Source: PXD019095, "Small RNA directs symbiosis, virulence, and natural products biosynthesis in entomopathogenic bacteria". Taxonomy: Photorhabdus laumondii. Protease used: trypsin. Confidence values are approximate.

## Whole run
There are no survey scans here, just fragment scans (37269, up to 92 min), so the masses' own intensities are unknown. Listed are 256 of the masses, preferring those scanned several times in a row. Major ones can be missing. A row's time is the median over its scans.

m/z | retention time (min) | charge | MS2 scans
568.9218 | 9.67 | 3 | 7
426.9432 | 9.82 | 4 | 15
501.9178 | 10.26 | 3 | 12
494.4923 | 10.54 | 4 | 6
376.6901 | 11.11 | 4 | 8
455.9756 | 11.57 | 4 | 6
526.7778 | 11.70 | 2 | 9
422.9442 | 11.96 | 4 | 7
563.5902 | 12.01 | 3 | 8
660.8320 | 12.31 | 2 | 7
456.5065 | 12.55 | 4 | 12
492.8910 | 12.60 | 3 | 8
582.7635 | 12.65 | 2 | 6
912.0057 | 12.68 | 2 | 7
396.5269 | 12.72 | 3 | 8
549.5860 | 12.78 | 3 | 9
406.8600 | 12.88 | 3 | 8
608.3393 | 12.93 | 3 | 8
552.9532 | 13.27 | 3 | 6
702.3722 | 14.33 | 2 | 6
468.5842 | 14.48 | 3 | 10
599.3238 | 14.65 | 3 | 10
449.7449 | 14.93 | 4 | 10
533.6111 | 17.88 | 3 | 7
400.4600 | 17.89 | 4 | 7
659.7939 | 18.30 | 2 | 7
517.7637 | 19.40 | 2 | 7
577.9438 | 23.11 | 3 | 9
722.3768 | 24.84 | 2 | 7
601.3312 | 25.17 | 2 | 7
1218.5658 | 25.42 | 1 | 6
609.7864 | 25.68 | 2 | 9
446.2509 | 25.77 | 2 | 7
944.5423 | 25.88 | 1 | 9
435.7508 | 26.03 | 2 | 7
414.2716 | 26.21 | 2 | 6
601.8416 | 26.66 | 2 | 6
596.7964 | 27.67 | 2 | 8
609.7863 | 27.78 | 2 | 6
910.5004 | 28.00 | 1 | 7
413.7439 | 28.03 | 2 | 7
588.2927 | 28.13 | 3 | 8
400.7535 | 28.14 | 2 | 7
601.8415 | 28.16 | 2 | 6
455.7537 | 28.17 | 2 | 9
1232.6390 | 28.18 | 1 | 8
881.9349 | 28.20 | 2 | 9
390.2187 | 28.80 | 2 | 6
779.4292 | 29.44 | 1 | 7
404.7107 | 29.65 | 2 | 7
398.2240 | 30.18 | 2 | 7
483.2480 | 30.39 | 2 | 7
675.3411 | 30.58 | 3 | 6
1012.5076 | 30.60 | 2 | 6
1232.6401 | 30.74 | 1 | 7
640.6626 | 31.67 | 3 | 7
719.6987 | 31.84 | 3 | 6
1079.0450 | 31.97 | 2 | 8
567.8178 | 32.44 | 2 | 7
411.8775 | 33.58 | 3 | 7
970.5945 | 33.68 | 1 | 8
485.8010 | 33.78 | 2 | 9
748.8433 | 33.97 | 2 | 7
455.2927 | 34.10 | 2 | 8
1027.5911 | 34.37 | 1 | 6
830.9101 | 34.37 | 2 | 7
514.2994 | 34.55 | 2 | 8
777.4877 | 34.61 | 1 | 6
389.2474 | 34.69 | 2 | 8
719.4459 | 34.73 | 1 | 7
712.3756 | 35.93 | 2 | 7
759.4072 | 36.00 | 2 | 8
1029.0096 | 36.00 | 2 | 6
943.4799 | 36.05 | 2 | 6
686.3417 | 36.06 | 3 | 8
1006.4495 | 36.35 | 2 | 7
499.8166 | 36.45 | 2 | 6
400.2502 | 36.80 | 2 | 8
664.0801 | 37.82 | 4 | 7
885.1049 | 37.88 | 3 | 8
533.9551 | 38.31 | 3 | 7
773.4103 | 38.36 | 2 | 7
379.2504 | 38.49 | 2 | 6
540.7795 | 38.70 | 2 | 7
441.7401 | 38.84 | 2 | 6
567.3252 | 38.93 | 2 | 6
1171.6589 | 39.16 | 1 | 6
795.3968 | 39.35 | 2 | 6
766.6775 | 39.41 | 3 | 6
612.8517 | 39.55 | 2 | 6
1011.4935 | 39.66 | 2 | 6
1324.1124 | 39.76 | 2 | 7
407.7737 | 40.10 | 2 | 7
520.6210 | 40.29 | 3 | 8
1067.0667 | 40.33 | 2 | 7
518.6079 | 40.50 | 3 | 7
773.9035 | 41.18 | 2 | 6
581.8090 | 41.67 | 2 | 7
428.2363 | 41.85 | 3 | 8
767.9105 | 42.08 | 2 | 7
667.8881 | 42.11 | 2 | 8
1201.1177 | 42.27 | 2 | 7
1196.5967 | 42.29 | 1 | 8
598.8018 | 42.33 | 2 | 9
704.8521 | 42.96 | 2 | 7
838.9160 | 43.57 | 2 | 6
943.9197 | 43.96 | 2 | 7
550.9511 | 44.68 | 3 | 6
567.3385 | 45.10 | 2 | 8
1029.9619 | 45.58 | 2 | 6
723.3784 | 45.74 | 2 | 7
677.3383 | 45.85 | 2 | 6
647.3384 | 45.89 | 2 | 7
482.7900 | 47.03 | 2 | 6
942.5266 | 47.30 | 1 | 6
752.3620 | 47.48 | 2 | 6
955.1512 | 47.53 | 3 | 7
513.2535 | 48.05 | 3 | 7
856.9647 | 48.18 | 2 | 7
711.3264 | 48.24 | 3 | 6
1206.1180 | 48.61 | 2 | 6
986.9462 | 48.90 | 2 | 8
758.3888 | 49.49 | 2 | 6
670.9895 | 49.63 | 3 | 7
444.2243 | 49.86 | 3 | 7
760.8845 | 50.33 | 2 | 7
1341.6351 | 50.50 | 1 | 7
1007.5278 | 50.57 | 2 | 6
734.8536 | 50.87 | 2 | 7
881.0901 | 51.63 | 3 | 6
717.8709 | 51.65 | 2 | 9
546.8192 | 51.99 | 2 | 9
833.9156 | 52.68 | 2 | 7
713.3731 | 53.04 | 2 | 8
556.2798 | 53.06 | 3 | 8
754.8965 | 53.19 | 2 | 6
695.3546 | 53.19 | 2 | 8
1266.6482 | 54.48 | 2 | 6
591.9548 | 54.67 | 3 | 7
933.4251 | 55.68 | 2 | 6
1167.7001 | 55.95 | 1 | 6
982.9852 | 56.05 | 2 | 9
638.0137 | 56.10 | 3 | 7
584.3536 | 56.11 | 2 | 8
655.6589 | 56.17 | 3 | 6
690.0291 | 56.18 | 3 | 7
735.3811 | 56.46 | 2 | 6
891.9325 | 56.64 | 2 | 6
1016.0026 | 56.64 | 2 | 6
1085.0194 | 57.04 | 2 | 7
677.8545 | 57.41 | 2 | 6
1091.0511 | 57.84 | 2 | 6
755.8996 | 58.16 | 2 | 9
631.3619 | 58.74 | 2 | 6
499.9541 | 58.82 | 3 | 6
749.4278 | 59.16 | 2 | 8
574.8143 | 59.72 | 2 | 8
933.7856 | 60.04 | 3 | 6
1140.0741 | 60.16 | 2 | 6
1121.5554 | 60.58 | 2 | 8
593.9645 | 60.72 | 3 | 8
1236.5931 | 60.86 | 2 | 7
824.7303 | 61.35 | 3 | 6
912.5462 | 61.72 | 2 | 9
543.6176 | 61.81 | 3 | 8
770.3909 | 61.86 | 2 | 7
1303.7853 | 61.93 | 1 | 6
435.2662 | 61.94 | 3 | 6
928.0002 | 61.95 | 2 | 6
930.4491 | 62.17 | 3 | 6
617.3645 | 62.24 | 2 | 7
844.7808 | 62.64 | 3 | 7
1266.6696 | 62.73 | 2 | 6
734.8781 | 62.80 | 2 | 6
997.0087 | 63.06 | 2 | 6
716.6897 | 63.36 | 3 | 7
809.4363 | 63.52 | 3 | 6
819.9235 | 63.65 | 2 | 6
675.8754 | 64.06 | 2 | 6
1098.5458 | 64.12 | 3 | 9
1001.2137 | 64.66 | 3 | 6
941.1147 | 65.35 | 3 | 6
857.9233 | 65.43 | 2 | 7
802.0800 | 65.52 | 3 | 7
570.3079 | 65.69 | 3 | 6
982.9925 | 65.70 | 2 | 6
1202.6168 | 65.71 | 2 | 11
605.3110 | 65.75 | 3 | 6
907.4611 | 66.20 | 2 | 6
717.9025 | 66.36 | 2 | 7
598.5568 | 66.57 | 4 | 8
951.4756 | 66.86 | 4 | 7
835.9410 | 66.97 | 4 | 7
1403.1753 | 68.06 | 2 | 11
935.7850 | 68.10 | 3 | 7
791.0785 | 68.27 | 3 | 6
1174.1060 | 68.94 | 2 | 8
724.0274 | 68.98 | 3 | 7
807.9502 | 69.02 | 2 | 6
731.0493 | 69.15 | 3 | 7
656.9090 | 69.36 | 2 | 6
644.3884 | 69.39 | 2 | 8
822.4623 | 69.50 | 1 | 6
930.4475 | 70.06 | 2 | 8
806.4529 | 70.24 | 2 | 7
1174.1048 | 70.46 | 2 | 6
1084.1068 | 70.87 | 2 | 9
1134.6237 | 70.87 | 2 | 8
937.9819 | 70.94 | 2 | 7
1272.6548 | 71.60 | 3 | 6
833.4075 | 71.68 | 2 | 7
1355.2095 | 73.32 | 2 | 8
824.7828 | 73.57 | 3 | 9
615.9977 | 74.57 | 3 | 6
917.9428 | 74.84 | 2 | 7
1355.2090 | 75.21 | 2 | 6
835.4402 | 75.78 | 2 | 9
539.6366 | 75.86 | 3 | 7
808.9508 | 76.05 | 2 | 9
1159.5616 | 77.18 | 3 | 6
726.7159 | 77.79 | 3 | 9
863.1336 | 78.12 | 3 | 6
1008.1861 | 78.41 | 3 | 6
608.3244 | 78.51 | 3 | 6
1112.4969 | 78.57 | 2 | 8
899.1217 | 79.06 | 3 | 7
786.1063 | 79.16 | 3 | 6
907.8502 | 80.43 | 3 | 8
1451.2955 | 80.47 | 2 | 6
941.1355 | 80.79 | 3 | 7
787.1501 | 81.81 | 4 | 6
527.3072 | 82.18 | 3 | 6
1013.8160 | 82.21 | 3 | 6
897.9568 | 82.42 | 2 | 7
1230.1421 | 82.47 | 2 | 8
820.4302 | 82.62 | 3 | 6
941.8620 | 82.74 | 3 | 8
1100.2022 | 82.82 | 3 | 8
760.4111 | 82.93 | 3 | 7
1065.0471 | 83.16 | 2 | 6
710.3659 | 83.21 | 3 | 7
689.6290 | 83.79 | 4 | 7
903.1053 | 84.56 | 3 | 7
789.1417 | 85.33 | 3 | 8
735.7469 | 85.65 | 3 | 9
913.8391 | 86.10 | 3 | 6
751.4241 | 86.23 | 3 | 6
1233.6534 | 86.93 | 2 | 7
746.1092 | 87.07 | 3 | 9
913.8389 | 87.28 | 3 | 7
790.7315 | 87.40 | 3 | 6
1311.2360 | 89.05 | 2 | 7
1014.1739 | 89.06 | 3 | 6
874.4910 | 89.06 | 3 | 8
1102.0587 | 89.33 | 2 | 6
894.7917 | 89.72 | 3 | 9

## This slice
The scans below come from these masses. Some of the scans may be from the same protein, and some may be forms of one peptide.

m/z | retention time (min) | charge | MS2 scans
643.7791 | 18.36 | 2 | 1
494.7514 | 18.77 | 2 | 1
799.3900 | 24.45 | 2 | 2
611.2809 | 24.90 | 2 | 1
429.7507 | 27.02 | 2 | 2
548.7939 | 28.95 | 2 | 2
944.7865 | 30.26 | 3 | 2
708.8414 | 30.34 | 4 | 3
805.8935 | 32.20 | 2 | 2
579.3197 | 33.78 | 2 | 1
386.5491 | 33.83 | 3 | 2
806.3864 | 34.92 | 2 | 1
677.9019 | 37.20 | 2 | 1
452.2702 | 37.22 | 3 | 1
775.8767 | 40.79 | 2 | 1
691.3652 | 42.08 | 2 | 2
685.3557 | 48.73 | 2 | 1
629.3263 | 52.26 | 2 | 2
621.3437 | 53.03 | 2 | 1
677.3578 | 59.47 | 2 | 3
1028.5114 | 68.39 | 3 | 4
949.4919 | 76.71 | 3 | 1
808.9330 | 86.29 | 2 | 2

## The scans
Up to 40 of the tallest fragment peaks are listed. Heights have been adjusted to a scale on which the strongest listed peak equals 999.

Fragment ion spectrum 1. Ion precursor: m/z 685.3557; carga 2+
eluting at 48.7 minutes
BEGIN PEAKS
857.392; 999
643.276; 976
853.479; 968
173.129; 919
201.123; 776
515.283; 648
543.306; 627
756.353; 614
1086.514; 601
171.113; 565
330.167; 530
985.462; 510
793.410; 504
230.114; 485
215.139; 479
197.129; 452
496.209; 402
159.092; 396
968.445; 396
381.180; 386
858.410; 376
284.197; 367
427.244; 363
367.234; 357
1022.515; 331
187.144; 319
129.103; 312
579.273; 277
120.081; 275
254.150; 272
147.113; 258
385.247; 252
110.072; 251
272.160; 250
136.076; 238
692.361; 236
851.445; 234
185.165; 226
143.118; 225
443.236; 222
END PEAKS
Assignments:
y1	147.113
y3	381.180
y4	496.209
y5	643.276
y6	756.353
y8	985.462
y9	1086.514
b2	171.113
b3	284.197
b4	385.247
y1-H2O	129.103
y5-CH4SO	579.273
y6-CH4SO	692.361
y7-CH4SO	793.410
y8-NH3	968.445
y9-CH4SO	1022.515
b4-H2O	367.234
a2	143.118
int(LT-CO)	187.144
int(LT-H2O)	197.129
int(LT)	215.139
int(TQ)	230.114
int(GLT-H2O)	254.150
int(GLT)	272.160
imm. F	120.081
Best match: LGLTQTIFDM(+15.99)SK
Certainty: secure
From: Outer membrane protein TolC (tolC, A0A6L9JMY8)

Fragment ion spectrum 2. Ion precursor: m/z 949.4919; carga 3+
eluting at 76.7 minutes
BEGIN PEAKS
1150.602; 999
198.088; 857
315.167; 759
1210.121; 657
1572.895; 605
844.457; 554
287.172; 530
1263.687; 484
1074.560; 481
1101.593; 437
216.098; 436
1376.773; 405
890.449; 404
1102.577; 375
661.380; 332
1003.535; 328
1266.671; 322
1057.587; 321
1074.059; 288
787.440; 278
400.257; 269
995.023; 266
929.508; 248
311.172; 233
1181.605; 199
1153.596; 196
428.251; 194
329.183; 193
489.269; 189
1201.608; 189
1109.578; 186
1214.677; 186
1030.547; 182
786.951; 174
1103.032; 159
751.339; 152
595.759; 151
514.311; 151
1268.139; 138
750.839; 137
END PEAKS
Assignments:
y5	514.311
y6	661.380
y8	890.449
y9	1003.535
y10	1150.602
y11	1263.687
y12	1376.773
y14	1572.895
y14++	786.951
y17++	929.508
y18++	995.023
y19++	1030.547
y20++	1074.059
y21++	1109.578
y23++	1181.605
y24++	1210.121
b3	216.098
b4	315.167
b5	428.251
y24-NH3++	1201.608
b3-H2O	198.088
a4	287.172
a5	400.257
int(NPV)	311.172
y14++ isotope	787.440
y20++ isotope	1074.560
Best match: GSAVLGGSASAMGNNPVLIFINDFGGRPK
Certainty: secure
From: Fimbria/pilus periplasmic chaperone (GPY51_12315, A0A6L9JSB3)

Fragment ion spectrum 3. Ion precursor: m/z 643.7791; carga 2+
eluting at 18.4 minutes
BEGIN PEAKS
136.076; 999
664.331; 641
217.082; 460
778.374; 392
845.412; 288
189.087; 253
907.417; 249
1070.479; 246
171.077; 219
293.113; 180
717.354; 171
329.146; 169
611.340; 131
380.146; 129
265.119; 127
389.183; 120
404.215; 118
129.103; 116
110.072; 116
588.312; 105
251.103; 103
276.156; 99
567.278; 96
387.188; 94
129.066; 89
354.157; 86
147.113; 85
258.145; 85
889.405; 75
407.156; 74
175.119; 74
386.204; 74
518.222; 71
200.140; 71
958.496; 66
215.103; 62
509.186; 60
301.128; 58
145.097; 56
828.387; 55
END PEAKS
Assignments:
y1	147.113
y2	276.156
y3	404.215
y4	567.278
y5	664.331
y6	778.374
y7	907.417
y8	1070.479
b2	217.082
b3	380.146
b4	509.186
y1-H2O	129.103
y2-H2O	258.145
y3-H2O	386.204
y3-NH3	387.188
y7-H2O	889.405
a2	189.087
int(YE-CO)	265.119
int(YE)	293.113
int(PYQ)	389.183
int(YEN)	407.156
int(PYQE)	518.222
imm. Y	136.076
Best match: TDYENPYQEK
Certainty: secure
From: Fimbria/pilus periplasmic chaperone (GPY51_12315, A0A6L9JSB3)

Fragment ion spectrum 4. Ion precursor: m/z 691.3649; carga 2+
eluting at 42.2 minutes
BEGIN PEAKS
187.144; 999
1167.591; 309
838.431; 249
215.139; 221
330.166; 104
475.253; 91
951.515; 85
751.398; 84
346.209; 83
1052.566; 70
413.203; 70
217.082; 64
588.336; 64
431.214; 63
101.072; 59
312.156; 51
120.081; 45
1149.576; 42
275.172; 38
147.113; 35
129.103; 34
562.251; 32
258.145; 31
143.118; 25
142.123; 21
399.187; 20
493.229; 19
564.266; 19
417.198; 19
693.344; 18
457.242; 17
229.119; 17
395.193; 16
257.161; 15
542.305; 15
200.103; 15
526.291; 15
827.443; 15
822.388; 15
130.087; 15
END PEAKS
Assignments:
y1	147.113
y2	275.172
y3	346.209
y4	475.253
y5	588.336
y6	751.398
y7	838.431
y8	951.515
y9	1052.566
y10	1167.591
b2	215.139
b3	330.166
b4	431.214
y1-H2O	129.103
y1-NH3	130.087
y2-H2O	257.161
y2-NH3	258.145
y4-H2O	457.242
y10-H2O	1149.576
b3-H2O	312.156
b4-H2O	413.203
b5-H2O	526.291
a2	187.144
int(AQ)	200.103
int(DT)	217.082
int(ID)	229.119
int(DTLS)	417.198
int(SYIE)	493.229
imm. Q	101.072
Best match: TIDTLSYIEAQK
Certainty: secure
From: Outer membrane protein TolC (tolC, A0A6L9JMY8)

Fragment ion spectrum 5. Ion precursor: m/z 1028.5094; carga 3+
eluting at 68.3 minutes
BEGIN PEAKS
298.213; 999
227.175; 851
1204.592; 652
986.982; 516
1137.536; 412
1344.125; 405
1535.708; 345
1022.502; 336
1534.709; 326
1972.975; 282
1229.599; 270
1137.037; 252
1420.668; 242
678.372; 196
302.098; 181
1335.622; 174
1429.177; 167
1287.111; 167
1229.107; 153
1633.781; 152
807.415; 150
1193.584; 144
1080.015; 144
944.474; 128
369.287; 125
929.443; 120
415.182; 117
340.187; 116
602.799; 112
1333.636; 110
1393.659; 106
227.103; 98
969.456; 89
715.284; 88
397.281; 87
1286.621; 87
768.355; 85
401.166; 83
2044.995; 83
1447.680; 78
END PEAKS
Assignments: -
Best match: no reliable match

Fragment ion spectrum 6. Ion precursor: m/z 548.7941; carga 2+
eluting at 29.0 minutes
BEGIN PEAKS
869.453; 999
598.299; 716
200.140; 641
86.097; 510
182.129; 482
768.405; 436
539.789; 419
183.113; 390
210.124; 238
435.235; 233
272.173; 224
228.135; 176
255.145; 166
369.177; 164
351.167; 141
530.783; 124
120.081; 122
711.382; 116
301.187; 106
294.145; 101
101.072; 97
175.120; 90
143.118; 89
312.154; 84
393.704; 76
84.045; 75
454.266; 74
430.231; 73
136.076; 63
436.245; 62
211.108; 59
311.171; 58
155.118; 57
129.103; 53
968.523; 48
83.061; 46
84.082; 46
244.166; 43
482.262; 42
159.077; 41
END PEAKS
Assignments:
y1	175.120
y2	272.173
y3	435.235
y4	598.299
y5	711.382
y6	768.405
y7	869.453
y8	968.523
b2	228.135
y2-NH3	255.145
b2-H2O	210.124
b2-NH3	211.108
b3-H2O	311.171
b3-NH3	312.154
b4-NH3	369.177
b5-NH3	482.262
a1	101.072
a2	200.140
a3	301.187
p-H2O++	539.789
int(TG)	159.077
imm. Q-NH3	84.045
imm. L/I	86.097
imm. Y	136.076
y3 isotope	436.245
Best match: QVTGIYYPR
Certainty: secure
From: Outer membrane protein TolC (tolC, A0A6L9JMY8)

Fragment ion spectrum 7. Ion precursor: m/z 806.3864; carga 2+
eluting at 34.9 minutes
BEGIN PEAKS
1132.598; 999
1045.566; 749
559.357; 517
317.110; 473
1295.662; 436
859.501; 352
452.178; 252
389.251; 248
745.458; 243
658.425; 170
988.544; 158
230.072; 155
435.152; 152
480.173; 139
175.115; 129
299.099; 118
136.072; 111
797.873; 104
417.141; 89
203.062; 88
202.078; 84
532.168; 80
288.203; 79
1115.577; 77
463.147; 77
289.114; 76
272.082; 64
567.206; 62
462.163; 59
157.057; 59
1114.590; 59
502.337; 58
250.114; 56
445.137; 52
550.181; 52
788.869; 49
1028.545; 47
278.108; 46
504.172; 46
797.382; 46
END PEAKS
Assignments:
y2	288.203
y3	389.251
y4	502.337
y5	559.357
y6	658.425
y7	745.458
y8	859.501
y9	988.544
y10	1045.566
y11	1132.598
y12	1295.662
b3	317.110
b4	480.173
b5	567.206
y10-NH3	1028.545
y11-H2O	1114.590
y11-NH3	1115.577
b3-H2O	299.099
b4-H2O	462.163
b4-NH3	463.147
b5-NH3	550.181
a3	289.114
a4	452.178
p-H2O++	797.382
p-NH3++	797.873
Best match: SN(+0.98)NYSGENSVGLTLR
Certainty: favoured
Next best: SNN(+0.98)YSGENSVGLTLR [outside chance]
Localization is not certain.
From: Outer membrane protein TolC (tolC, A0A6L9JMY8)

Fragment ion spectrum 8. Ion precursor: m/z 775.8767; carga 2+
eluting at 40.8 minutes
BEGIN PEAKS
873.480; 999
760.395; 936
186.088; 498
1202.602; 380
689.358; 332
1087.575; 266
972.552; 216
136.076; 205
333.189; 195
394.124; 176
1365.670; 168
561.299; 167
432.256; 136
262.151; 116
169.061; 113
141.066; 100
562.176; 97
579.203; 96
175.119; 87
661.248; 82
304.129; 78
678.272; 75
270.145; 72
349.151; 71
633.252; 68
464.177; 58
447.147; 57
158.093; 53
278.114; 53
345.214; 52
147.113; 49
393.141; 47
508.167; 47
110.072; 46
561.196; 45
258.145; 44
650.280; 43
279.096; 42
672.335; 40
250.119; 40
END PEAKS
Assignments:
y1	175.119
y2	262.151
y3	333.189
y4	432.256
y5	561.299
y6	689.358
y7	760.395
y8	873.480
y9	972.552
y10	1087.575
y11	1202.602
y12	1365.670
b2	186.088
b3	349.151
b4	464.177
b5	579.203
b6	678.272
y6-NH3	672.335
b2-NH3	169.061
b4-NH3	447.147
b5-H2O	561.196
b5-NH3	562.176
b6-NH3	661.248
a2	158.093
a6	650.280
int(NY-CO)	250.119
int(VAS)	258.145
int(NY)	278.114
int(YD)	279.096
int(NYD)	393.141
int(YDD)	394.124
int(NYDD)	508.167
imm. Y	136.076
Best match: ANYDDVLAQEVASR
Certainty: secure
From: Outer membrane protein TolC (tolC, A0A6L9JMY8)

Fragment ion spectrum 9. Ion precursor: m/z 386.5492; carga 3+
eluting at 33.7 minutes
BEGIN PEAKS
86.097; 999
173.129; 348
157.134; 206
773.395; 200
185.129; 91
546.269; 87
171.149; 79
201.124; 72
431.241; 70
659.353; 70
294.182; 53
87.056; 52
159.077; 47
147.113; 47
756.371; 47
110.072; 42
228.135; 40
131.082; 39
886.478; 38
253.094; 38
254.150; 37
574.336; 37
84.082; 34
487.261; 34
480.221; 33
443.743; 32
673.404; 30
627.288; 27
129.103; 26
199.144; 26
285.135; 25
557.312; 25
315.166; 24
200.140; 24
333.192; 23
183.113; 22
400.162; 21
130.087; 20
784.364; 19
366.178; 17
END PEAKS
Assignments:
y1	147.113
y2	294.182
y3	431.241
y4	546.269
y5	659.353
y6	773.395
y7	886.478
y7++	443.743
y8++	487.261
b2	185.129
y1-H2O	129.103
y1-NH3	130.087
y6-NH3	756.371
b3-H2O	254.150
a2	157.134
int(AS-CO)	131.082
int(AS)	159.077
int(SL-CO)	173.129
int(SL-H2O)	183.113
int(LN-CO)	200.140
int(SL)	201.124
int(LN)	228.135
int(DH)	253.094
int(HF)	285.135
int(SLN)	315.166
int(IDH)	366.178
int(DHF)	400.162
int(NIDH)	480.221
imm. K-NH3	84.082
imm. L/I	86.097
imm. N	87.056
imm. H	110.072
Best match: LASLNIDHFK
Certainty: secure
From: Outer membrane protein TolC (tolC, A0A6L9JMY8)

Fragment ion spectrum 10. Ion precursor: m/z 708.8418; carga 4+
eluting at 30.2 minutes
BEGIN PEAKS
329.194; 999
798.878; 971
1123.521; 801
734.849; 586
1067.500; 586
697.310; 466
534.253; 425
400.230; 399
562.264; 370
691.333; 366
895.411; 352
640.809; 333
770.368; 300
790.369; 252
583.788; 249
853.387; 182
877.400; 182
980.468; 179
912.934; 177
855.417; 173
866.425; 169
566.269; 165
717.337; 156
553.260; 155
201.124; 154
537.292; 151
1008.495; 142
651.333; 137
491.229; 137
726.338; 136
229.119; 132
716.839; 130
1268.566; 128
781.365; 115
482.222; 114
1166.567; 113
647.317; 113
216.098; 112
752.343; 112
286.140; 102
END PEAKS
Assignments:
y3	329.194
y4	400.230
y5	537.292
y6	651.333
y8	866.425
y9	980.468
y10	1067.500
y10++	534.253
y11	1166.567
y11++	583.788
y12++	640.809
y13++	691.333
y14++	734.849
y15++	770.368
y16++	798.878
y17++	855.417
y18++	912.934
b6	566.269
b7	697.310
b9	895.411
b10	1008.495
b11	1123.521
b11++	562.264
b13++	647.317
y9-NH3++	482.222
y16-NH3++	790.369
b9-H2O	877.400
b11-H2O++	553.260
int(ID-CO)	201.124
int(TN)	216.098
int(ID)	229.119
int(DLG)	286.140
Best match: AAQTGHMPTIDLGASTNVSNSQNHAPGR
Certainty: secure
From: Outer membrane protein TolC (tolC, A0A6L9JMY8)

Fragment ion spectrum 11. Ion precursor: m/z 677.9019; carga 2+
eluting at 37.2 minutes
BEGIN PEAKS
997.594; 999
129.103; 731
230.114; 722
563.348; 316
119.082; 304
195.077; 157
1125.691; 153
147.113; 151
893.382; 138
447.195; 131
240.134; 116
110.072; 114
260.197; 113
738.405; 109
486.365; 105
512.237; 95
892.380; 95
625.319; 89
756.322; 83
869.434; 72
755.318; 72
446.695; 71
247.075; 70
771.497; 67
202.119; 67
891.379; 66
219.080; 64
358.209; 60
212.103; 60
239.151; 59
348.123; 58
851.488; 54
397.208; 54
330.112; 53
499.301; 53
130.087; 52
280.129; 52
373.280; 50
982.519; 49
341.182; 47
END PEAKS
Assignments:
y1	147.113
y2	260.197
y3	373.280
y4	486.365
y7	771.497
y9	997.594
y9++	499.301
y10	1125.691
y10++	563.348
b2	230.114
b3	358.209
b8	869.434
b9	982.519
y1-H2O	129.103
y1-NH3	130.087
b2-H2O	212.103
b3-NH3	341.182
a2	202.119
int(PEAV)	397.208
int(PEAVD)	512.237
int(PEAVDI)	625.319
Best match: TQKPEAVDILLK
Certainty: secure
From: Outer membrane protein TolC (tolC, A0A6L9JMY8)

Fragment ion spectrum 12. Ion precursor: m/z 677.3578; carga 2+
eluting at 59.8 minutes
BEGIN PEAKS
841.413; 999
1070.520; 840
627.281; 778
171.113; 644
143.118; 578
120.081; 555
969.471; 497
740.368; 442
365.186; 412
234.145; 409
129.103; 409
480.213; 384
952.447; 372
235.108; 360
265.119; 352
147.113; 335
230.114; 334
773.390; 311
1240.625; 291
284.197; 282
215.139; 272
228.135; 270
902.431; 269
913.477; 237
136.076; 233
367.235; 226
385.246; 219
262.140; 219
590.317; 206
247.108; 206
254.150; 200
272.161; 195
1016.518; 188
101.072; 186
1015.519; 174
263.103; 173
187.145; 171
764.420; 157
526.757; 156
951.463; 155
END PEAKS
Relative to scan 1, this peptide measures about 16.00 Da lighter. The peaks in common include scan 1's b2, b3, b4 and y1. Moved by the same mass: that scan's y3 to 365.186, y4 to 480.213, y5 to 627.281, y6 to 740.368, y8 to 969.471.
Assignments:
y1	147.113
y2	234.145
y3	365.186
y4	480.213
y5	627.281
y6	740.368
y7	841.413
y8	969.471
y9	1070.520
y11	1240.625
b2	171.113
b3	284.197
b4	385.246
y1-H2O	129.103
y8-H2O	951.463
y8-NH3	952.447
y9-H2O++	526.757
b4-H2O	367.235
a2	143.118
int(LT-CO)	187.145
int(LT)	215.139
int(TQ)	230.114
int(FD-CO)	235.108
int(GLT-H2O)	254.150
int(FD)	263.103
int(GLT)	272.161
imm. Q	101.072
imm. F	120.081
Best match: LGLTQTIFDMSK
Certainty: secure
From: Outer membrane protein TolC (tolC, A0A6L9JMY8)

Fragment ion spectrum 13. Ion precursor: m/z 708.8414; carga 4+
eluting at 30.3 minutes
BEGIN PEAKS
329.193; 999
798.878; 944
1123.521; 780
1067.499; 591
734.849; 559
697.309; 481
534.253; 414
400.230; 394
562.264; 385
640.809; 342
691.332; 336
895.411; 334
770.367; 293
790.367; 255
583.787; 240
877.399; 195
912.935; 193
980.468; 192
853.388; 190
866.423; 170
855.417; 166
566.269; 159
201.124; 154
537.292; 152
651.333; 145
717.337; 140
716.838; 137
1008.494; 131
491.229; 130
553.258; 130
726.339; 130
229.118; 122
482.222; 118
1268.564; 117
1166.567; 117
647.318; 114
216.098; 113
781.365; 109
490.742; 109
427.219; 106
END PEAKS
The same precursor as scan 10 and at about the same time. Recurring here: that scan's y11++, y12++, y13++, y14++, y15++, y16++, y17++ and y18++.
Assignments:
y3	329.193
y4	400.230
y5	537.292
y6	651.333
y8	866.423
y9	980.468
y9++	490.742
y10	1067.499
y10++	534.253
y11	1166.567
y11++	583.787
y12++	640.809
y13++	691.332
y14++	734.849
y15++	770.367
y16++	798.878
y17++	855.417
y18++	912.935
b6	566.269
b7	697.309
b9	895.411
b10	1008.494
b11	1123.521
b11++	562.264
b13++	647.318
y9-NH3++	482.222
y16-NH3++	790.367
b9-H2O	877.399
b11-H2O++	553.258
int(ID-CO)	201.124
int(TN)	216.098
int(ID)	229.118
int(PTID)	427.219
Best match: AAQTGHMPTIDLGASTNVSNSQNHAPGR
Certainty: secure
From: Outer membrane protein TolC (tolC, A0A6L9JMY8)

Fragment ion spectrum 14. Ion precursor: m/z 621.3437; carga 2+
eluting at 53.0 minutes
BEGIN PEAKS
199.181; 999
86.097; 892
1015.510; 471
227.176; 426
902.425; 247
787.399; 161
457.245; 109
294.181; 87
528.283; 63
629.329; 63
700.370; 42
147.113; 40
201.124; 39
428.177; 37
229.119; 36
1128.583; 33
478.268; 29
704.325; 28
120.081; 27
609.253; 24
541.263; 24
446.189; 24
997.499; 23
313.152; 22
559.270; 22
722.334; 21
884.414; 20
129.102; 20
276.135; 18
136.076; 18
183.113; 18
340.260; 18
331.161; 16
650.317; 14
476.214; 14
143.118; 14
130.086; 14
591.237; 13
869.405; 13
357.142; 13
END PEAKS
Assignments:
y1	147.113
y2	294.181
y3	457.245
y4	528.283
y5	629.329
y6	700.370
y7	787.399
y8	902.425
y9	1015.510
b2	227.176
b3	340.260
y1-H2O	129.102
y1-NH3	130.086
y8-H2O	884.414
y9-H2O	997.499
a2	199.181
int(LD-CO)	201.124
int(LD)	229.119
int(SATA)	331.161
imm. L/I	86.097
imm. F	120.081
imm. Y	136.076
Best match: LILDSATAYFK
Certainty: secure
From: Outer membrane protein TolC (tolC, A0A6L9JMY8)

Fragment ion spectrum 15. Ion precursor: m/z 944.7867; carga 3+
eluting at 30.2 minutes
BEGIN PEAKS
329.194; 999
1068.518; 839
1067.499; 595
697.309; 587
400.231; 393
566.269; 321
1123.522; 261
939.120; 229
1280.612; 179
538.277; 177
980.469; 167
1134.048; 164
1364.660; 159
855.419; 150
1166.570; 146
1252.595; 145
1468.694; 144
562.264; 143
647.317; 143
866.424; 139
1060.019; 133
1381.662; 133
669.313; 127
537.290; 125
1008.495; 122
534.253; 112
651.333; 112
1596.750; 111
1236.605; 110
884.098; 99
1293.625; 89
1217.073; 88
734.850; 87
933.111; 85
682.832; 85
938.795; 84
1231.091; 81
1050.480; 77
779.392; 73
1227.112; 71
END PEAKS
Same neutral mass as scan 10, at another charge and at about the same time. Recurring here: scan 10's y6, y8, y9, y10, y10++, y11, y14++ and y17++.
Assignments:
y3	329.194
y4	400.231
y5	537.290
y6	651.333
y7	779.392
y8	866.424
y9	980.469
y10	1067.499
y10++	534.253
y11	1166.570
y12	1280.612
y13	1381.662
y14	1468.694
y14++	734.850
y16	1596.750
y17++	855.419
y21++	1068.518
y22++	1134.048
y24++	1231.091
b6	566.269
b7	697.309
b10	1008.495
b11	1123.522
b11++	562.264
b12	1236.605
b13	1293.625
b13++	647.317
b14	1364.660
b14++	682.832
b24++	1217.073
b25++	1252.595
y10-NH3	1050.480
y21-NH3++	1060.019
a6	538.277
a7	669.313
p-NH3+++	939.120
Best match: AAQTGHMPTIDLGASTNVSNSQNHAPGR
Certainty: secure
From: Outer membrane protein TolC (tolC, A0A6L9JMY8)

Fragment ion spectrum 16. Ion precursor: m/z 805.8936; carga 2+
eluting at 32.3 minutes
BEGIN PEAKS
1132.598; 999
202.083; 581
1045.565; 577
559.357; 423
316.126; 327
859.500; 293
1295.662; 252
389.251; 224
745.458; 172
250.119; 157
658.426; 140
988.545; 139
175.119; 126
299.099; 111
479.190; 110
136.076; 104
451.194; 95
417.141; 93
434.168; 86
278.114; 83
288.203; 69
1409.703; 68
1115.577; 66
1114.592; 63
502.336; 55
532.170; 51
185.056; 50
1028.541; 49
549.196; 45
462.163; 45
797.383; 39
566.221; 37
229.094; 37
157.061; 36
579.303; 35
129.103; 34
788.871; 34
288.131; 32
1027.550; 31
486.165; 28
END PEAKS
Assignments:
y1	175.119
y2	288.203
y3	389.251
y4	502.336
y5	559.357
y6	658.426
y7	745.458
y8	859.500
y9	988.545
y10	1045.565
y11	1132.598
y12	1295.662
y13	1409.703
b2	202.083
b3	316.126
b4	479.190
b5	566.221
y10-H2O	1027.550
y10-NH3	1028.541
y11-H2O	1114.592
y11-NH3	1115.577
b2-NH3	185.056
b3-NH3	299.099
b4-NH3	462.163
b5-NH3	549.196
a3	288.131
a4	451.194
p-NH3++	797.383
int(NN)	229.094
int(NY-CO)	250.119
int(NY)	278.114
imm. Y	136.076
Best match: SNNYSGENSVGLTLR
Certainty: secure
From: Outer membrane protein TolC (tolC, A0A6L9JMY8)

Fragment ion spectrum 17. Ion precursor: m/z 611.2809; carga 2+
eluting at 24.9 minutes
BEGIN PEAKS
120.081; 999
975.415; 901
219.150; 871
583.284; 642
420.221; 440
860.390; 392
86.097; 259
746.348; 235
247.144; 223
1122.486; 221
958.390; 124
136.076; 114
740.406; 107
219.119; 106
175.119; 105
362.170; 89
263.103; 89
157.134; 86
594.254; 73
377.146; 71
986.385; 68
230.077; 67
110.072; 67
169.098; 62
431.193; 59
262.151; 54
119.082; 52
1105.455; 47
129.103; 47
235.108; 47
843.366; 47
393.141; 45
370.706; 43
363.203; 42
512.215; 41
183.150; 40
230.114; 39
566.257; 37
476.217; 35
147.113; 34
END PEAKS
Assignments:
y1	175.119
y2	262.151
y4	420.221
y5	583.284
y6	746.348
y7	860.390
y8	975.415
y9	1122.486
b2	247.144
b3	362.170
b4	476.217
y5-NH3	566.257
y7-NH3	843.366
y8-NH3	958.390
y9-NH3	1105.455
a2	219.150
int(DN)	230.077
int(FD-CO)	235.108
int(FD)	263.103
int(FDN)	377.146
int(DNY)	393.141
imm. F	120.081
imm. Y	136.076
Best match: VFDNYYGTSR
Certainty: secure
From: Guanylate kinase (gmk, Q7N9P2)

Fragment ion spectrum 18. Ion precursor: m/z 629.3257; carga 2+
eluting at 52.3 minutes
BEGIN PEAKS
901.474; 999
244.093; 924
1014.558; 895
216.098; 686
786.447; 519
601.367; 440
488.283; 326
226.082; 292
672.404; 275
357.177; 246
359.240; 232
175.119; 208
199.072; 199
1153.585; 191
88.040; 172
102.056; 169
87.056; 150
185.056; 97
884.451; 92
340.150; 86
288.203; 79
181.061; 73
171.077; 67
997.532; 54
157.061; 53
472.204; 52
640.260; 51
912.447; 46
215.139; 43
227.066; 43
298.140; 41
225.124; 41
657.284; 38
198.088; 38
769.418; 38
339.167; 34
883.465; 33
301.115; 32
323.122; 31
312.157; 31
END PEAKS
Assignments:
y1	175.119
y2	288.203
y3	359.240
y4	488.283
y5	601.367
y6	672.404
y7	786.447
y8	901.474
y9	1014.558
b2	244.093
b3	357.177
b4	472.204
b6	657.284
y7-NH3	769.418
y8-H2O	883.465
y8-NH3	884.451
y9-NH3	997.532
b2-H2O	226.082
b2-NH3	227.066
b3-H2O	339.167
b3-NH3	340.150
b6-NH3	640.260
a1	87.056
a2	216.098
int(DNA)	301.115
imm. D	88.040
imm. E	102.056
Best match: NELDNALEALR
Certainty: secure
From: Outer membrane protein TolC (tolC, A0A6L9JMY8)

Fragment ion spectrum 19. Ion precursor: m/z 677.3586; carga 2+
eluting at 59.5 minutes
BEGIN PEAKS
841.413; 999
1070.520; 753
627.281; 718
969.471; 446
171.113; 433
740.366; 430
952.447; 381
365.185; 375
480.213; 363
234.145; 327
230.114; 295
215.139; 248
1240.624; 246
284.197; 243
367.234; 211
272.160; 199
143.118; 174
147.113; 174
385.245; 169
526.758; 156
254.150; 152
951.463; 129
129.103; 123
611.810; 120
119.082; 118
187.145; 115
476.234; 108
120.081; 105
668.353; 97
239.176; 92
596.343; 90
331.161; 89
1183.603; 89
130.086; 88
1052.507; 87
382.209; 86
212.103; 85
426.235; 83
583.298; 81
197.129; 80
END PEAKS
The same precursor as scan 12 and at about the same time. The peaks in common include scan 12's y3, y4, y5, y6, y7, y8, y9 and y11.
Assignments:
y1	147.113
y2	234.145
y3	365.185
y4	480.213
y5	627.281
y6	740.366
y7	841.413
y8	969.471
y9	1070.520
y10	1183.603
y11	1240.624
b2	171.113
b3	284.197
b4	385.245
y1-H2O	129.103
y1-NH3	130.086
y8-H2O	951.463
y8-NH3	952.447
y8-H2O++	476.234
y9-H2O	1052.507
y9-H2O++	526.758
y10-H2O++	583.298
y11-H2O++	611.810
b4-H2O	367.234
b6-H2O	596.343
a2	143.118
p-H2O++	668.353
int(LT-CO)	187.145
int(LT-H2O)	197.129
int(TQ-H2O)	212.103
int(LT)	215.139
int(TQ)	230.114
int(GLT-H2O)	254.150
int(GLT)	272.160
int(TQT)	331.161
imm. F	120.081
Best match: LGLTQTIFDMSK
Certainty: secure
From: Outer membrane protein TolC (tolC, A0A6L9JMY8)

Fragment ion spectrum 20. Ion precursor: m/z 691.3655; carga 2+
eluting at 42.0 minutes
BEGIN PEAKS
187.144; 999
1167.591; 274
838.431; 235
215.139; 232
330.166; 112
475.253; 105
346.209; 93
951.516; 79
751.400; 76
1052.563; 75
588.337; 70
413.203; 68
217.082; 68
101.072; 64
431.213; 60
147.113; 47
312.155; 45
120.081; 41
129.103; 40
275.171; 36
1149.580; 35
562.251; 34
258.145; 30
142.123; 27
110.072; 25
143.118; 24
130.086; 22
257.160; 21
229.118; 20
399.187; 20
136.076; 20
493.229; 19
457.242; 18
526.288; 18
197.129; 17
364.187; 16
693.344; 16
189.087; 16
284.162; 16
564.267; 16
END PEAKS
The same precursor as scan 4 and at about the same time. Shared peaks include that scan's y3, y4, y5, y6, y7, y8, y9 and y10.
Assignments:
y1	147.113
y2	275.171
y3	346.209
y4	475.253
y5	588.337
y6	751.400
y7	838.431
y8	951.516
y9	1052.563
y10	1167.591
b2	215.139
b3	330.166
b4	431.213
y1-H2O	129.103
y1-NH3	130.086
y2-H2O	257.160
y2-NH3	258.145
y4-H2O	457.242
y10-H2O	1149.580
b2-H2O	197.129
b3-H2O	312.155
b4-H2O	413.203
b5-H2O	526.288
a2	187.144
int(DT-CO)	189.087
int(DT)	217.082
int(ID)	229.118
int(LSY)	364.187
int(SYIE)	493.229
imm. Q	101.072
imm. Y	136.076
Best match: TIDTLSYIEAQK
Certainty: secure
From: Outer membrane protein TolC (tolC, A0A6L9JMY8)

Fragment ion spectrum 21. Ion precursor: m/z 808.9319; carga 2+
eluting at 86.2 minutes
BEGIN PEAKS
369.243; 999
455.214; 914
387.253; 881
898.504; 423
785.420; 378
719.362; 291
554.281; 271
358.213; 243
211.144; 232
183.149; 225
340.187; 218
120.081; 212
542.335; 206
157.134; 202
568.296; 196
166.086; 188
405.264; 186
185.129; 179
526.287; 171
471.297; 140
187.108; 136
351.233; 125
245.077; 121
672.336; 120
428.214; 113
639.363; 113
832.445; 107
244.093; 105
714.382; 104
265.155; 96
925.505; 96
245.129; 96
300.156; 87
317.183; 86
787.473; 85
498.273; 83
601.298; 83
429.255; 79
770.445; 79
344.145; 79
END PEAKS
Assignments: -
Best match: unknown

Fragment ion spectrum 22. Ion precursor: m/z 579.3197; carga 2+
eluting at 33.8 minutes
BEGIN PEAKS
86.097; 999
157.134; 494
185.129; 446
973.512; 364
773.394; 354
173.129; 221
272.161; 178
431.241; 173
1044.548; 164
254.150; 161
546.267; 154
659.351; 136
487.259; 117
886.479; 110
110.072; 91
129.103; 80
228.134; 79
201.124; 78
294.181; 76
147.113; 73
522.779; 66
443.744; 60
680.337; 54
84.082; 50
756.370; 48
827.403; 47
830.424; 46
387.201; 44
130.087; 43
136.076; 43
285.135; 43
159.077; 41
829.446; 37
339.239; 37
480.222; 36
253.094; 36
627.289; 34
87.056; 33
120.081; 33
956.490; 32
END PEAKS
The same neutral mass as scan 9, in a different charge state and at about the same time. Recurring here: that scan's y2, y3, y4, y5, y6, y7, y7++ and y8++.
Assignments:
y1	147.113
y2	294.181
y3	431.241
y4	546.267
y5	659.351
y6	773.394
y6++	387.201
y7	886.479
y7++	443.744
y8	973.512
y8++	487.259
y9	1044.548
y9++	522.779
b2	185.129
b3	272.161
y1-H2O	129.103
y1-NH3	130.087
y6-NH3	756.370
y8-NH3	956.490
b3-H2O	254.150
a2	157.134
int(AS)	159.077
int(SL-CO)	173.129
int(SL)	201.124
int(LN)	228.134
int(DH)	253.094
int(HF)	285.135
int(NIDH)	480.222
imm. K-NH3	84.082
imm. L/I	86.097
imm. N	87.056
imm. H	110.072
imm. F	120.081
Best match: LASLNIDHFK
Certainty: secure
From: Outer membrane protein TolC (tolC, A0A6L9JMY8)

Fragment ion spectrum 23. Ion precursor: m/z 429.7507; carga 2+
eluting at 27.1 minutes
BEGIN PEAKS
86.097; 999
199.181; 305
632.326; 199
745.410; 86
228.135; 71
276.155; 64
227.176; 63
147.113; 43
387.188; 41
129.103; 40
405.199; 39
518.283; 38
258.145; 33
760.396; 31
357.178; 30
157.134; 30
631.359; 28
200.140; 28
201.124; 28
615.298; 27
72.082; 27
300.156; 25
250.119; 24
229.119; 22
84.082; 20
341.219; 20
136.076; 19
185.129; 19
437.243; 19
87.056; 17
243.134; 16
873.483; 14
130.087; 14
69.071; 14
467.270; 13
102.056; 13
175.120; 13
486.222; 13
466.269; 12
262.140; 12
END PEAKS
Assignments:
y1	147.113
y2	276.155
y3	405.199
y4	518.283
y5	632.326
y6	745.410
b2	227.176
b3	341.219
y1-H2O	129.103
y1-NH3	130.087
y2-H2O	258.145
y3-H2O	387.188
y5-NH3	615.298
a2	199.181
int(LN-CO)	200.140
int(LN)	228.135
int(LE)	243.134
int(NLE)	357.178
int(NLEE)	486.222
imm. K-NH3	84.082
imm. L/I	86.097
imm. N	87.056
imm. E	102.056
Best match: LLNLEEK
Certainty: favoured
Next best: ILNLEEK [outside chance]
Leucine and isoleucine cannot be told apart here.
From: Outer membrane protein TolC (tolC, A0A6L9JMY8)

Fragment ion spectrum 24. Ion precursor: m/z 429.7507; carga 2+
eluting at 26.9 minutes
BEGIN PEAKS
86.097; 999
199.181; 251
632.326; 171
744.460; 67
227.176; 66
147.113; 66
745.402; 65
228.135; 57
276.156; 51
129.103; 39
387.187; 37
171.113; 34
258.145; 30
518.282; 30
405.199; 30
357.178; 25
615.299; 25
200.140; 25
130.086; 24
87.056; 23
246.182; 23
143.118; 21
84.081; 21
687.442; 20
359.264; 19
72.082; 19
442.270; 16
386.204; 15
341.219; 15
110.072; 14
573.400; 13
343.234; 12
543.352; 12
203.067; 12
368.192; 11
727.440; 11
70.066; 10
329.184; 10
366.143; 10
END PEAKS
Assignments:
y1	147.113
y2	276.156
y3	405.199
y4	518.282
y5	632.326
b2	227.176
b3	341.219
y1-H2O	129.103
y1-NH3	130.086
y2-H2O	258.145
y3-H2O	387.187
y5-NH3	615.299
a2	199.181
int(LN-CO)	200.140
int(LN)	228.135
int(NLE)	357.178
imm. K-NH3	84.081
imm. L/I	86.097
imm. N	87.056
Best match: LLNLEEK
Certainty: favoured
Next best: ILNLEEK [outside chance]
Leucine and isoleucine cannot be told apart here.
From: Outer membrane protein TolC (tolC, A0A6L9JMY8)
Probably co-isolated: LGNTILVK/2 at m/z 429.28, with b2 171.113, y2 246.182, y3 359.264, b4 386.204, y5 573.400, y6 687.442, y7 744.460

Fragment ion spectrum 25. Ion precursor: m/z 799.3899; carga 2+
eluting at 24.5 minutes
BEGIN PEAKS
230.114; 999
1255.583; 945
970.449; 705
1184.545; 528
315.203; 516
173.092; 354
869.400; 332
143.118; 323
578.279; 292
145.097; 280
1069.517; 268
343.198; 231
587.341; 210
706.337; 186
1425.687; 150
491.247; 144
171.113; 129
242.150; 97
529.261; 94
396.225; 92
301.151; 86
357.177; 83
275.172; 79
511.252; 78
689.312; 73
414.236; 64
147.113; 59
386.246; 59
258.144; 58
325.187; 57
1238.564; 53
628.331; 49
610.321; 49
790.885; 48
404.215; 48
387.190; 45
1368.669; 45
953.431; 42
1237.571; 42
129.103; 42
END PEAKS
Assignments:
y1	147.113
y2	275.172
y3	404.215
y4	491.247
y5	578.279
y6	706.337
y7	869.400
y8	970.449
y9	1069.517
y10	1184.545
y11	1255.583
y12	1368.669
y13	1425.687
b2	173.092
b3	230.114
b4	343.198
b5	414.236
b6	529.261
b7	628.331
y1-H2O	129.103
y2-NH3	258.144
y3-NH3	387.190
y6-NH3	689.312
y8-NH3	953.431
y11-H2O	1237.571
y11-NH3	1238.564
b4-H2O	325.187
b5-H2O	396.225
b6-H2O	511.252
b7-H2O	610.321
a2	145.097
a4	315.203
a5	386.246
int(GI-CO)	143.118
int(GI)	171.113
int(AGI)	242.150
int(GIAD)	357.177
Best match: TAGIADVTYQSSEQK
Certainty: secure
From: Outer membrane protein TolC (tolC, A0A6L9JMY8)

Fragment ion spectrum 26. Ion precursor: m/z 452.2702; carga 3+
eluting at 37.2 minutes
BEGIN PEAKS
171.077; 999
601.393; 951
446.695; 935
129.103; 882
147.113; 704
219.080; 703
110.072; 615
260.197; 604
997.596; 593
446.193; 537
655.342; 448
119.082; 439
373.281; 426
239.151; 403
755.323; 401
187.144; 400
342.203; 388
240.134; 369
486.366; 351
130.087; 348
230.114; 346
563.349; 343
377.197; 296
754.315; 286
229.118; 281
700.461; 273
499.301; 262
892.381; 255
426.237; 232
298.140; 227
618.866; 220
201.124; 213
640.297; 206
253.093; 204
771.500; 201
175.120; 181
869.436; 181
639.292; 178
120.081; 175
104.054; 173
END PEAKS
Same neutral mass as scan 11, in a different charge state and at about the same time. Recurring here: that scan's y1, y2, y3, y4, y7, y9, y9++ and y10++.
Assignments:
y1	147.113
y2	260.197
y3	373.281
y3++	187.144
y4	486.366
y5	601.393
y6	700.461
y7	771.500
y9	997.596
y9++	499.301
y10++	563.349
b2	230.114
b6	655.342
b8	869.436
y1-H2O	129.103
y1-NH3	130.087
y11-NH3++	618.866
int(DI-CO)	201.124
int(DI)	229.118
int(PEA)	298.140
int(DIL)	342.203
int(KPEA)	426.237
Best match: TQKPEAVDILLK
Certainty: secure
From: Outer membrane protein TolC (tolC, A0A6L9JMY8)

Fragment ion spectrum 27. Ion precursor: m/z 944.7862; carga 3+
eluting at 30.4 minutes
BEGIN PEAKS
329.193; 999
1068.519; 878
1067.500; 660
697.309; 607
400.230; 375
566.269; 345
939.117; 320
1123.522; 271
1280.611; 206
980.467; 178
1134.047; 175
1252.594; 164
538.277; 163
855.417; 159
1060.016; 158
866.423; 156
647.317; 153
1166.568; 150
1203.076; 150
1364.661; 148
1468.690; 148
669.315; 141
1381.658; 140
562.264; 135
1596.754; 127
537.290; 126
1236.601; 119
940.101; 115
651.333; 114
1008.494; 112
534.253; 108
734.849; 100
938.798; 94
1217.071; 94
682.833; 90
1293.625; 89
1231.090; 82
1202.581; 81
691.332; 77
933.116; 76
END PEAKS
The same neutral mass as scan 13, at another charge and at about the same time. Recurring here: that scan's y8, y9, y10, y10++, y11, y13++, y14++ and y17++.
Assignments:
y3	329.193
y4	400.230
y5	537.290
y6	651.333
y8	866.423
y9	980.467
y10	1067.500
y10++	534.253
y11	1166.568
y12	1280.611
y13	1381.658
y13++	691.332
y14	1468.690
y14++	734.849
y16	1596.754
y17++	855.417
y21++	1068.519
y22++	1134.047
y23++	1202.581
y24++	1231.090
b6	566.269
b7	697.309
b10	1008.494
b11	1123.522
b11++	562.264
b12	1236.601
b13	1293.625
b13++	647.317
b14	1364.661
b14++	682.833
b24++	1217.071
b25++	1252.594
y21-NH3++	1060.016
a6	538.277
a7	669.315
p-NH3+++	939.117
y23++ isotope	1203.076
Best match: AAQTGHMPTIDLGASTNVSNSQNHAPGR
Certainty: secure
From: Outer membrane protein TolC (tolC, A0A6L9JMY8)

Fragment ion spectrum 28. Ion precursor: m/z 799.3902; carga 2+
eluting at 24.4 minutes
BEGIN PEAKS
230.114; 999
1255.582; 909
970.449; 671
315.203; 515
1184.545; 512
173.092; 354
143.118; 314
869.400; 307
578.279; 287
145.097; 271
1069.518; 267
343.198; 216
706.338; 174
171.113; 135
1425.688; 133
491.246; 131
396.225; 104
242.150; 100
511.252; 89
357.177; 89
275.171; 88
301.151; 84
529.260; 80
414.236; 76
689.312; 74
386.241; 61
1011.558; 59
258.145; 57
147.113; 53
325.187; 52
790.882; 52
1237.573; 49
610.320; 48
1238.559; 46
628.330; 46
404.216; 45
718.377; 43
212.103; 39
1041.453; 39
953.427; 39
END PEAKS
Same precursor as scan 25 and at about the same time. Recurring here: scan 25's y5, y6, y7, y8, y9, y10, y11 and y13.
Assignments:
y1	147.113
y2	275.171
y3	404.216
y4	491.246
y5	578.279
y6	706.338
y7	869.400
y8	970.449
y9	1069.518
y10	1184.545
y11	1255.582
y13	1425.688
b2	173.092
b3	230.114
b4	343.198
b5	414.236
b6	529.260
b7	628.330
y2-NH3	258.145
y6-NH3	689.312
y8-NH3	953.427
y11-H2O	1237.573
y11-NH3	1238.559
b3-H2O	212.103
b4-H2O	325.187
b5-H2O	396.225
b6-H2O	511.252
b7-H2O	610.320
a2	145.097
a4	315.203
a5	386.241
p-NH3++	790.882
int(GI-CO)	143.118
int(GI)	171.113
int(AGI)	242.150
int(GIAD)	357.177
Best match: TAGIADVTYQSSEQK
Certainty: secure
From: Outer membrane protein TolC (tolC, A0A6L9JMY8)

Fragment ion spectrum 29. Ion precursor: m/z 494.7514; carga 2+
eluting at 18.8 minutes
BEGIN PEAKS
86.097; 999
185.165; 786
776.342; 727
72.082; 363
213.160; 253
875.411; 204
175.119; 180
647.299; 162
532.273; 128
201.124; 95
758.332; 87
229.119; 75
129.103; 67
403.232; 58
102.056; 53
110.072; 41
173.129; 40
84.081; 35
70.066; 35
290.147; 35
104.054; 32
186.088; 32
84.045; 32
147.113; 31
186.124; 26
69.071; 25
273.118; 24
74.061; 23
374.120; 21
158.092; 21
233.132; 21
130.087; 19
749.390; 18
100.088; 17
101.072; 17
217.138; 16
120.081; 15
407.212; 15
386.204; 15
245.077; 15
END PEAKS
Assignments:
y1	175.119
y2	290.147
y3	403.232
y4	532.273
y5	647.299
y6	776.342
y7	875.411
b2	213.160
y1-NH3	158.092
y2-NH3	273.118
y3-NH3	386.204
y6-H2O	758.332
a2	185.165
int(VE-CO)	201.124
int(VE)	229.119
int(ED)	245.077
int(EDE)	374.120
imm. V	72.082
imm. E-H2O	84.045
imm. L/I	86.097
imm. E	102.056
Best match: IVEDEIDR
Certainty: secure
From: Type II toxin-antitoxin system RelE/ParE family toxin (GPY51_04515, A0A6L9JGH4)

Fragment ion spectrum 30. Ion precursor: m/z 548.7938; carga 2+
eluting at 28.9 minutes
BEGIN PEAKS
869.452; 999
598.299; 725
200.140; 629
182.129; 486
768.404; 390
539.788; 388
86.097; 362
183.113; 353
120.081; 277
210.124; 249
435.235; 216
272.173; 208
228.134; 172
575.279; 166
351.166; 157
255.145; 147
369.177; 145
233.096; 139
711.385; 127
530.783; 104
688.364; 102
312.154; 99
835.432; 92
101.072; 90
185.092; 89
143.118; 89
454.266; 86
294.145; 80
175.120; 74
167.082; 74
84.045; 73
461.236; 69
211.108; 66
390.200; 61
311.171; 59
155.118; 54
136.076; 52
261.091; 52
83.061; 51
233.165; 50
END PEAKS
Same precursor as scan 6 and at about the same time. Recurring here: scan 6's b2, y1, y2, y3, y4, y5, y6 and y7.
Assignments:
y1	175.120
y2	272.173
y3	435.235
y4	598.299
y5	711.385
y6	768.404
y7	869.452
b2	228.134
y2-NH3	255.145
b2-H2O	210.124
b2-NH3	211.108
b3-H2O	311.171
b3-NH3	312.154
b4-NH3	369.177
a1	101.072
a2	200.140
p-H2O++	539.788
imm. Q-NH3	84.045
imm. L/I	86.097
imm. Y	136.076
Best match: QVTGIYYPR
Certainty: secure
From: Outer membrane protein TolC (tolC, A0A6L9JMY8)

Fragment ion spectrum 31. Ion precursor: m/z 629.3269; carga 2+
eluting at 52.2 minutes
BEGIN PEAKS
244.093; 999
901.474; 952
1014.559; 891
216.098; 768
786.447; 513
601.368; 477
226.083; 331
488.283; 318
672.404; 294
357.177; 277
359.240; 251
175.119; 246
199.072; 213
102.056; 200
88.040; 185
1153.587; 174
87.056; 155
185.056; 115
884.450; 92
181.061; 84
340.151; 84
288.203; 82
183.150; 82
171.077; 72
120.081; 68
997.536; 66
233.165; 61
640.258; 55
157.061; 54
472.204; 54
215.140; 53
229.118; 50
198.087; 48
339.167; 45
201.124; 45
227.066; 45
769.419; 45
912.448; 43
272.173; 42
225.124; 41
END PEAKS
The same precursor as scan 18 and at about the same time. Recurring here: scan 18's y2, y3, y4, y5, y6, y7, y8 and y9.
Assignments:
y1	175.119
y2	288.203
y3	359.240
y4	488.283
y5	601.368
y6	672.404
y7	786.447
y8	901.474
y9	1014.559
b2	244.093
b3	357.177
b4	472.204
y7-NH3	769.419
y8-NH3	884.450
y9-NH3	997.536
b2-H2O	226.083
b2-NH3	227.066
b3-H2O	339.167
b3-NH3	340.151
b6-NH3	640.258
a1	87.056
a2	216.098
int(LD-CO)	201.124
int(LD)	229.118
imm. D	88.040
imm. E	102.056
Best match: NELDNALEALR
Certainty: secure
From: Outer membrane protein TolC (tolC, A0A6L9JMY8)

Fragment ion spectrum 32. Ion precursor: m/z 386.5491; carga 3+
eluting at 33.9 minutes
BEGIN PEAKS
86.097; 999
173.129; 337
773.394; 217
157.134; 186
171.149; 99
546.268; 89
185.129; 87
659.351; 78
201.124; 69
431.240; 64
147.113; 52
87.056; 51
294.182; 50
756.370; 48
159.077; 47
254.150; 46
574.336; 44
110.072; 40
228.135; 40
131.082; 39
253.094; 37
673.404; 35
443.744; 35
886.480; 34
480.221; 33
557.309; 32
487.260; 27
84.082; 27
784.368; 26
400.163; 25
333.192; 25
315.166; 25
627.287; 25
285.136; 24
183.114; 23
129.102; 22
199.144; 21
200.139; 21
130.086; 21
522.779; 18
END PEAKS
The same precursor as scan 9 and at about the same time. Recurring here: scan 9's y2, y3, y4, y5, y6, y7, y7++ and y8++.
Assignments:
y1	147.113
y2	294.182
y3	431.240
y4	546.268
y5	659.351
y6	773.394
y7	886.480
y7++	443.744
y8++	487.260
y9++	522.779
b2	185.129
y1-H2O	129.102
y1-NH3	130.086
y6-NH3	756.370
b3-H2O	254.150
a2	157.134
int(AS-CO)	131.082
int(AS)	159.077
int(SL-CO)	173.129
int(SL-H2O)	183.114
int(LN-CO)	200.139
int(SL)	201.124
int(LN)	228.135
int(DH)	253.094
int(HF)	285.136
int(SLN)	315.166
int(DHF)	400.163
int(NIDH)	480.221
imm. K-NH3	84.082
imm. L/I	86.097
imm. N	87.056
imm. H	110.072
Best match: LASLNIDHFK
Certainty: secure
From: Outer membrane protein TolC (tolC, A0A6L9JMY8)

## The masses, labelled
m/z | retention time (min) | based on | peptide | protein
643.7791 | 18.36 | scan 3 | TDYENPYQEK | Fimbria/pilus periplasmic chaperone (A0A6L9JSB3)
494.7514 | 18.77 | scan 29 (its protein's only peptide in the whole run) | IVEDEIDR | Type II toxin-antitoxin system RelE/ParE family toxin (A0A6L9JGH4) (rests on one peptide)
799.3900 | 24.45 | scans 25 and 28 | TAGIADVTYQSSEQK | tolC
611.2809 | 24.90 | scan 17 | VFDNYYGTSR | gmk
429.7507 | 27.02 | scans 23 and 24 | LLNLEEK (I or L uncertain) | tolC
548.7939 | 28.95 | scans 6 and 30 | QVTGIYYPR | tolC
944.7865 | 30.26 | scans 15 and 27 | AAQTGHMPTIDLGASTNVSNSQNHAPGR | tolC
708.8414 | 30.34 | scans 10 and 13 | AAQTGHMPTIDLGASTNVSNSQNHAPGR | tolC
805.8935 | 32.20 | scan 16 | SNNYSGENSVGLTLR | tolC
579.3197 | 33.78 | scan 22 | LASLNIDHFK | tolC
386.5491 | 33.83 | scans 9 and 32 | LASLNIDHFK | tolC
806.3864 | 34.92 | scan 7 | SN(+0.98)NYSGENSVGLTLR (site uncertain) | tolC
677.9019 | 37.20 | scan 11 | TQKPEAVDILLK | tolC
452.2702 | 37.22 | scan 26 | TQKPEAVDILLK | tolC
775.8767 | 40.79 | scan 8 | ANYDDVLAQEVASR | tolC
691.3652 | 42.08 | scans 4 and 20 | TIDTLSYIEAQK | tolC
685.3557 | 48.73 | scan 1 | LGLTQTIFDM(+15.99)SK | tolC
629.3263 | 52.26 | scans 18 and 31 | NELDNALEALR | tolC
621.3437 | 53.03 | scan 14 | LILDSATAYFK | tolC
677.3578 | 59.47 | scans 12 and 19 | LGLTQTIFDMSK | tolC
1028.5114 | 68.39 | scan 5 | no label | -
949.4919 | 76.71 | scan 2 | GSAVLGGSASAMGNNPVLIFINDFGGRPK | Fimbria/pilus periplasmic chaperone (A0A6L9JSB3)
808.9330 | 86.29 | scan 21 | no label | -

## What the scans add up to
- Scans 1, 4, 6, 7, 8, 9, 10, 11, 12, 13, 14, 15, 16, 18, 19, 20, 22, 23, 24, 25, 26, 27, 28, 30, 31 and 32: 12 peptides of Outer membrane protein TolC (tolC, A0A6L9JMY8). These scans cover residues 91-102, 105-137, 141-152, 181-236 and 261-303 of its 457 residues.
- Scans 2 and 3: 2 peptides of Fimbria/pilus periplasmic chaperone (GPY51_12315, A0A6L9JSB3). These scans cover residues 151-160 and 206-234 of its 252 residues.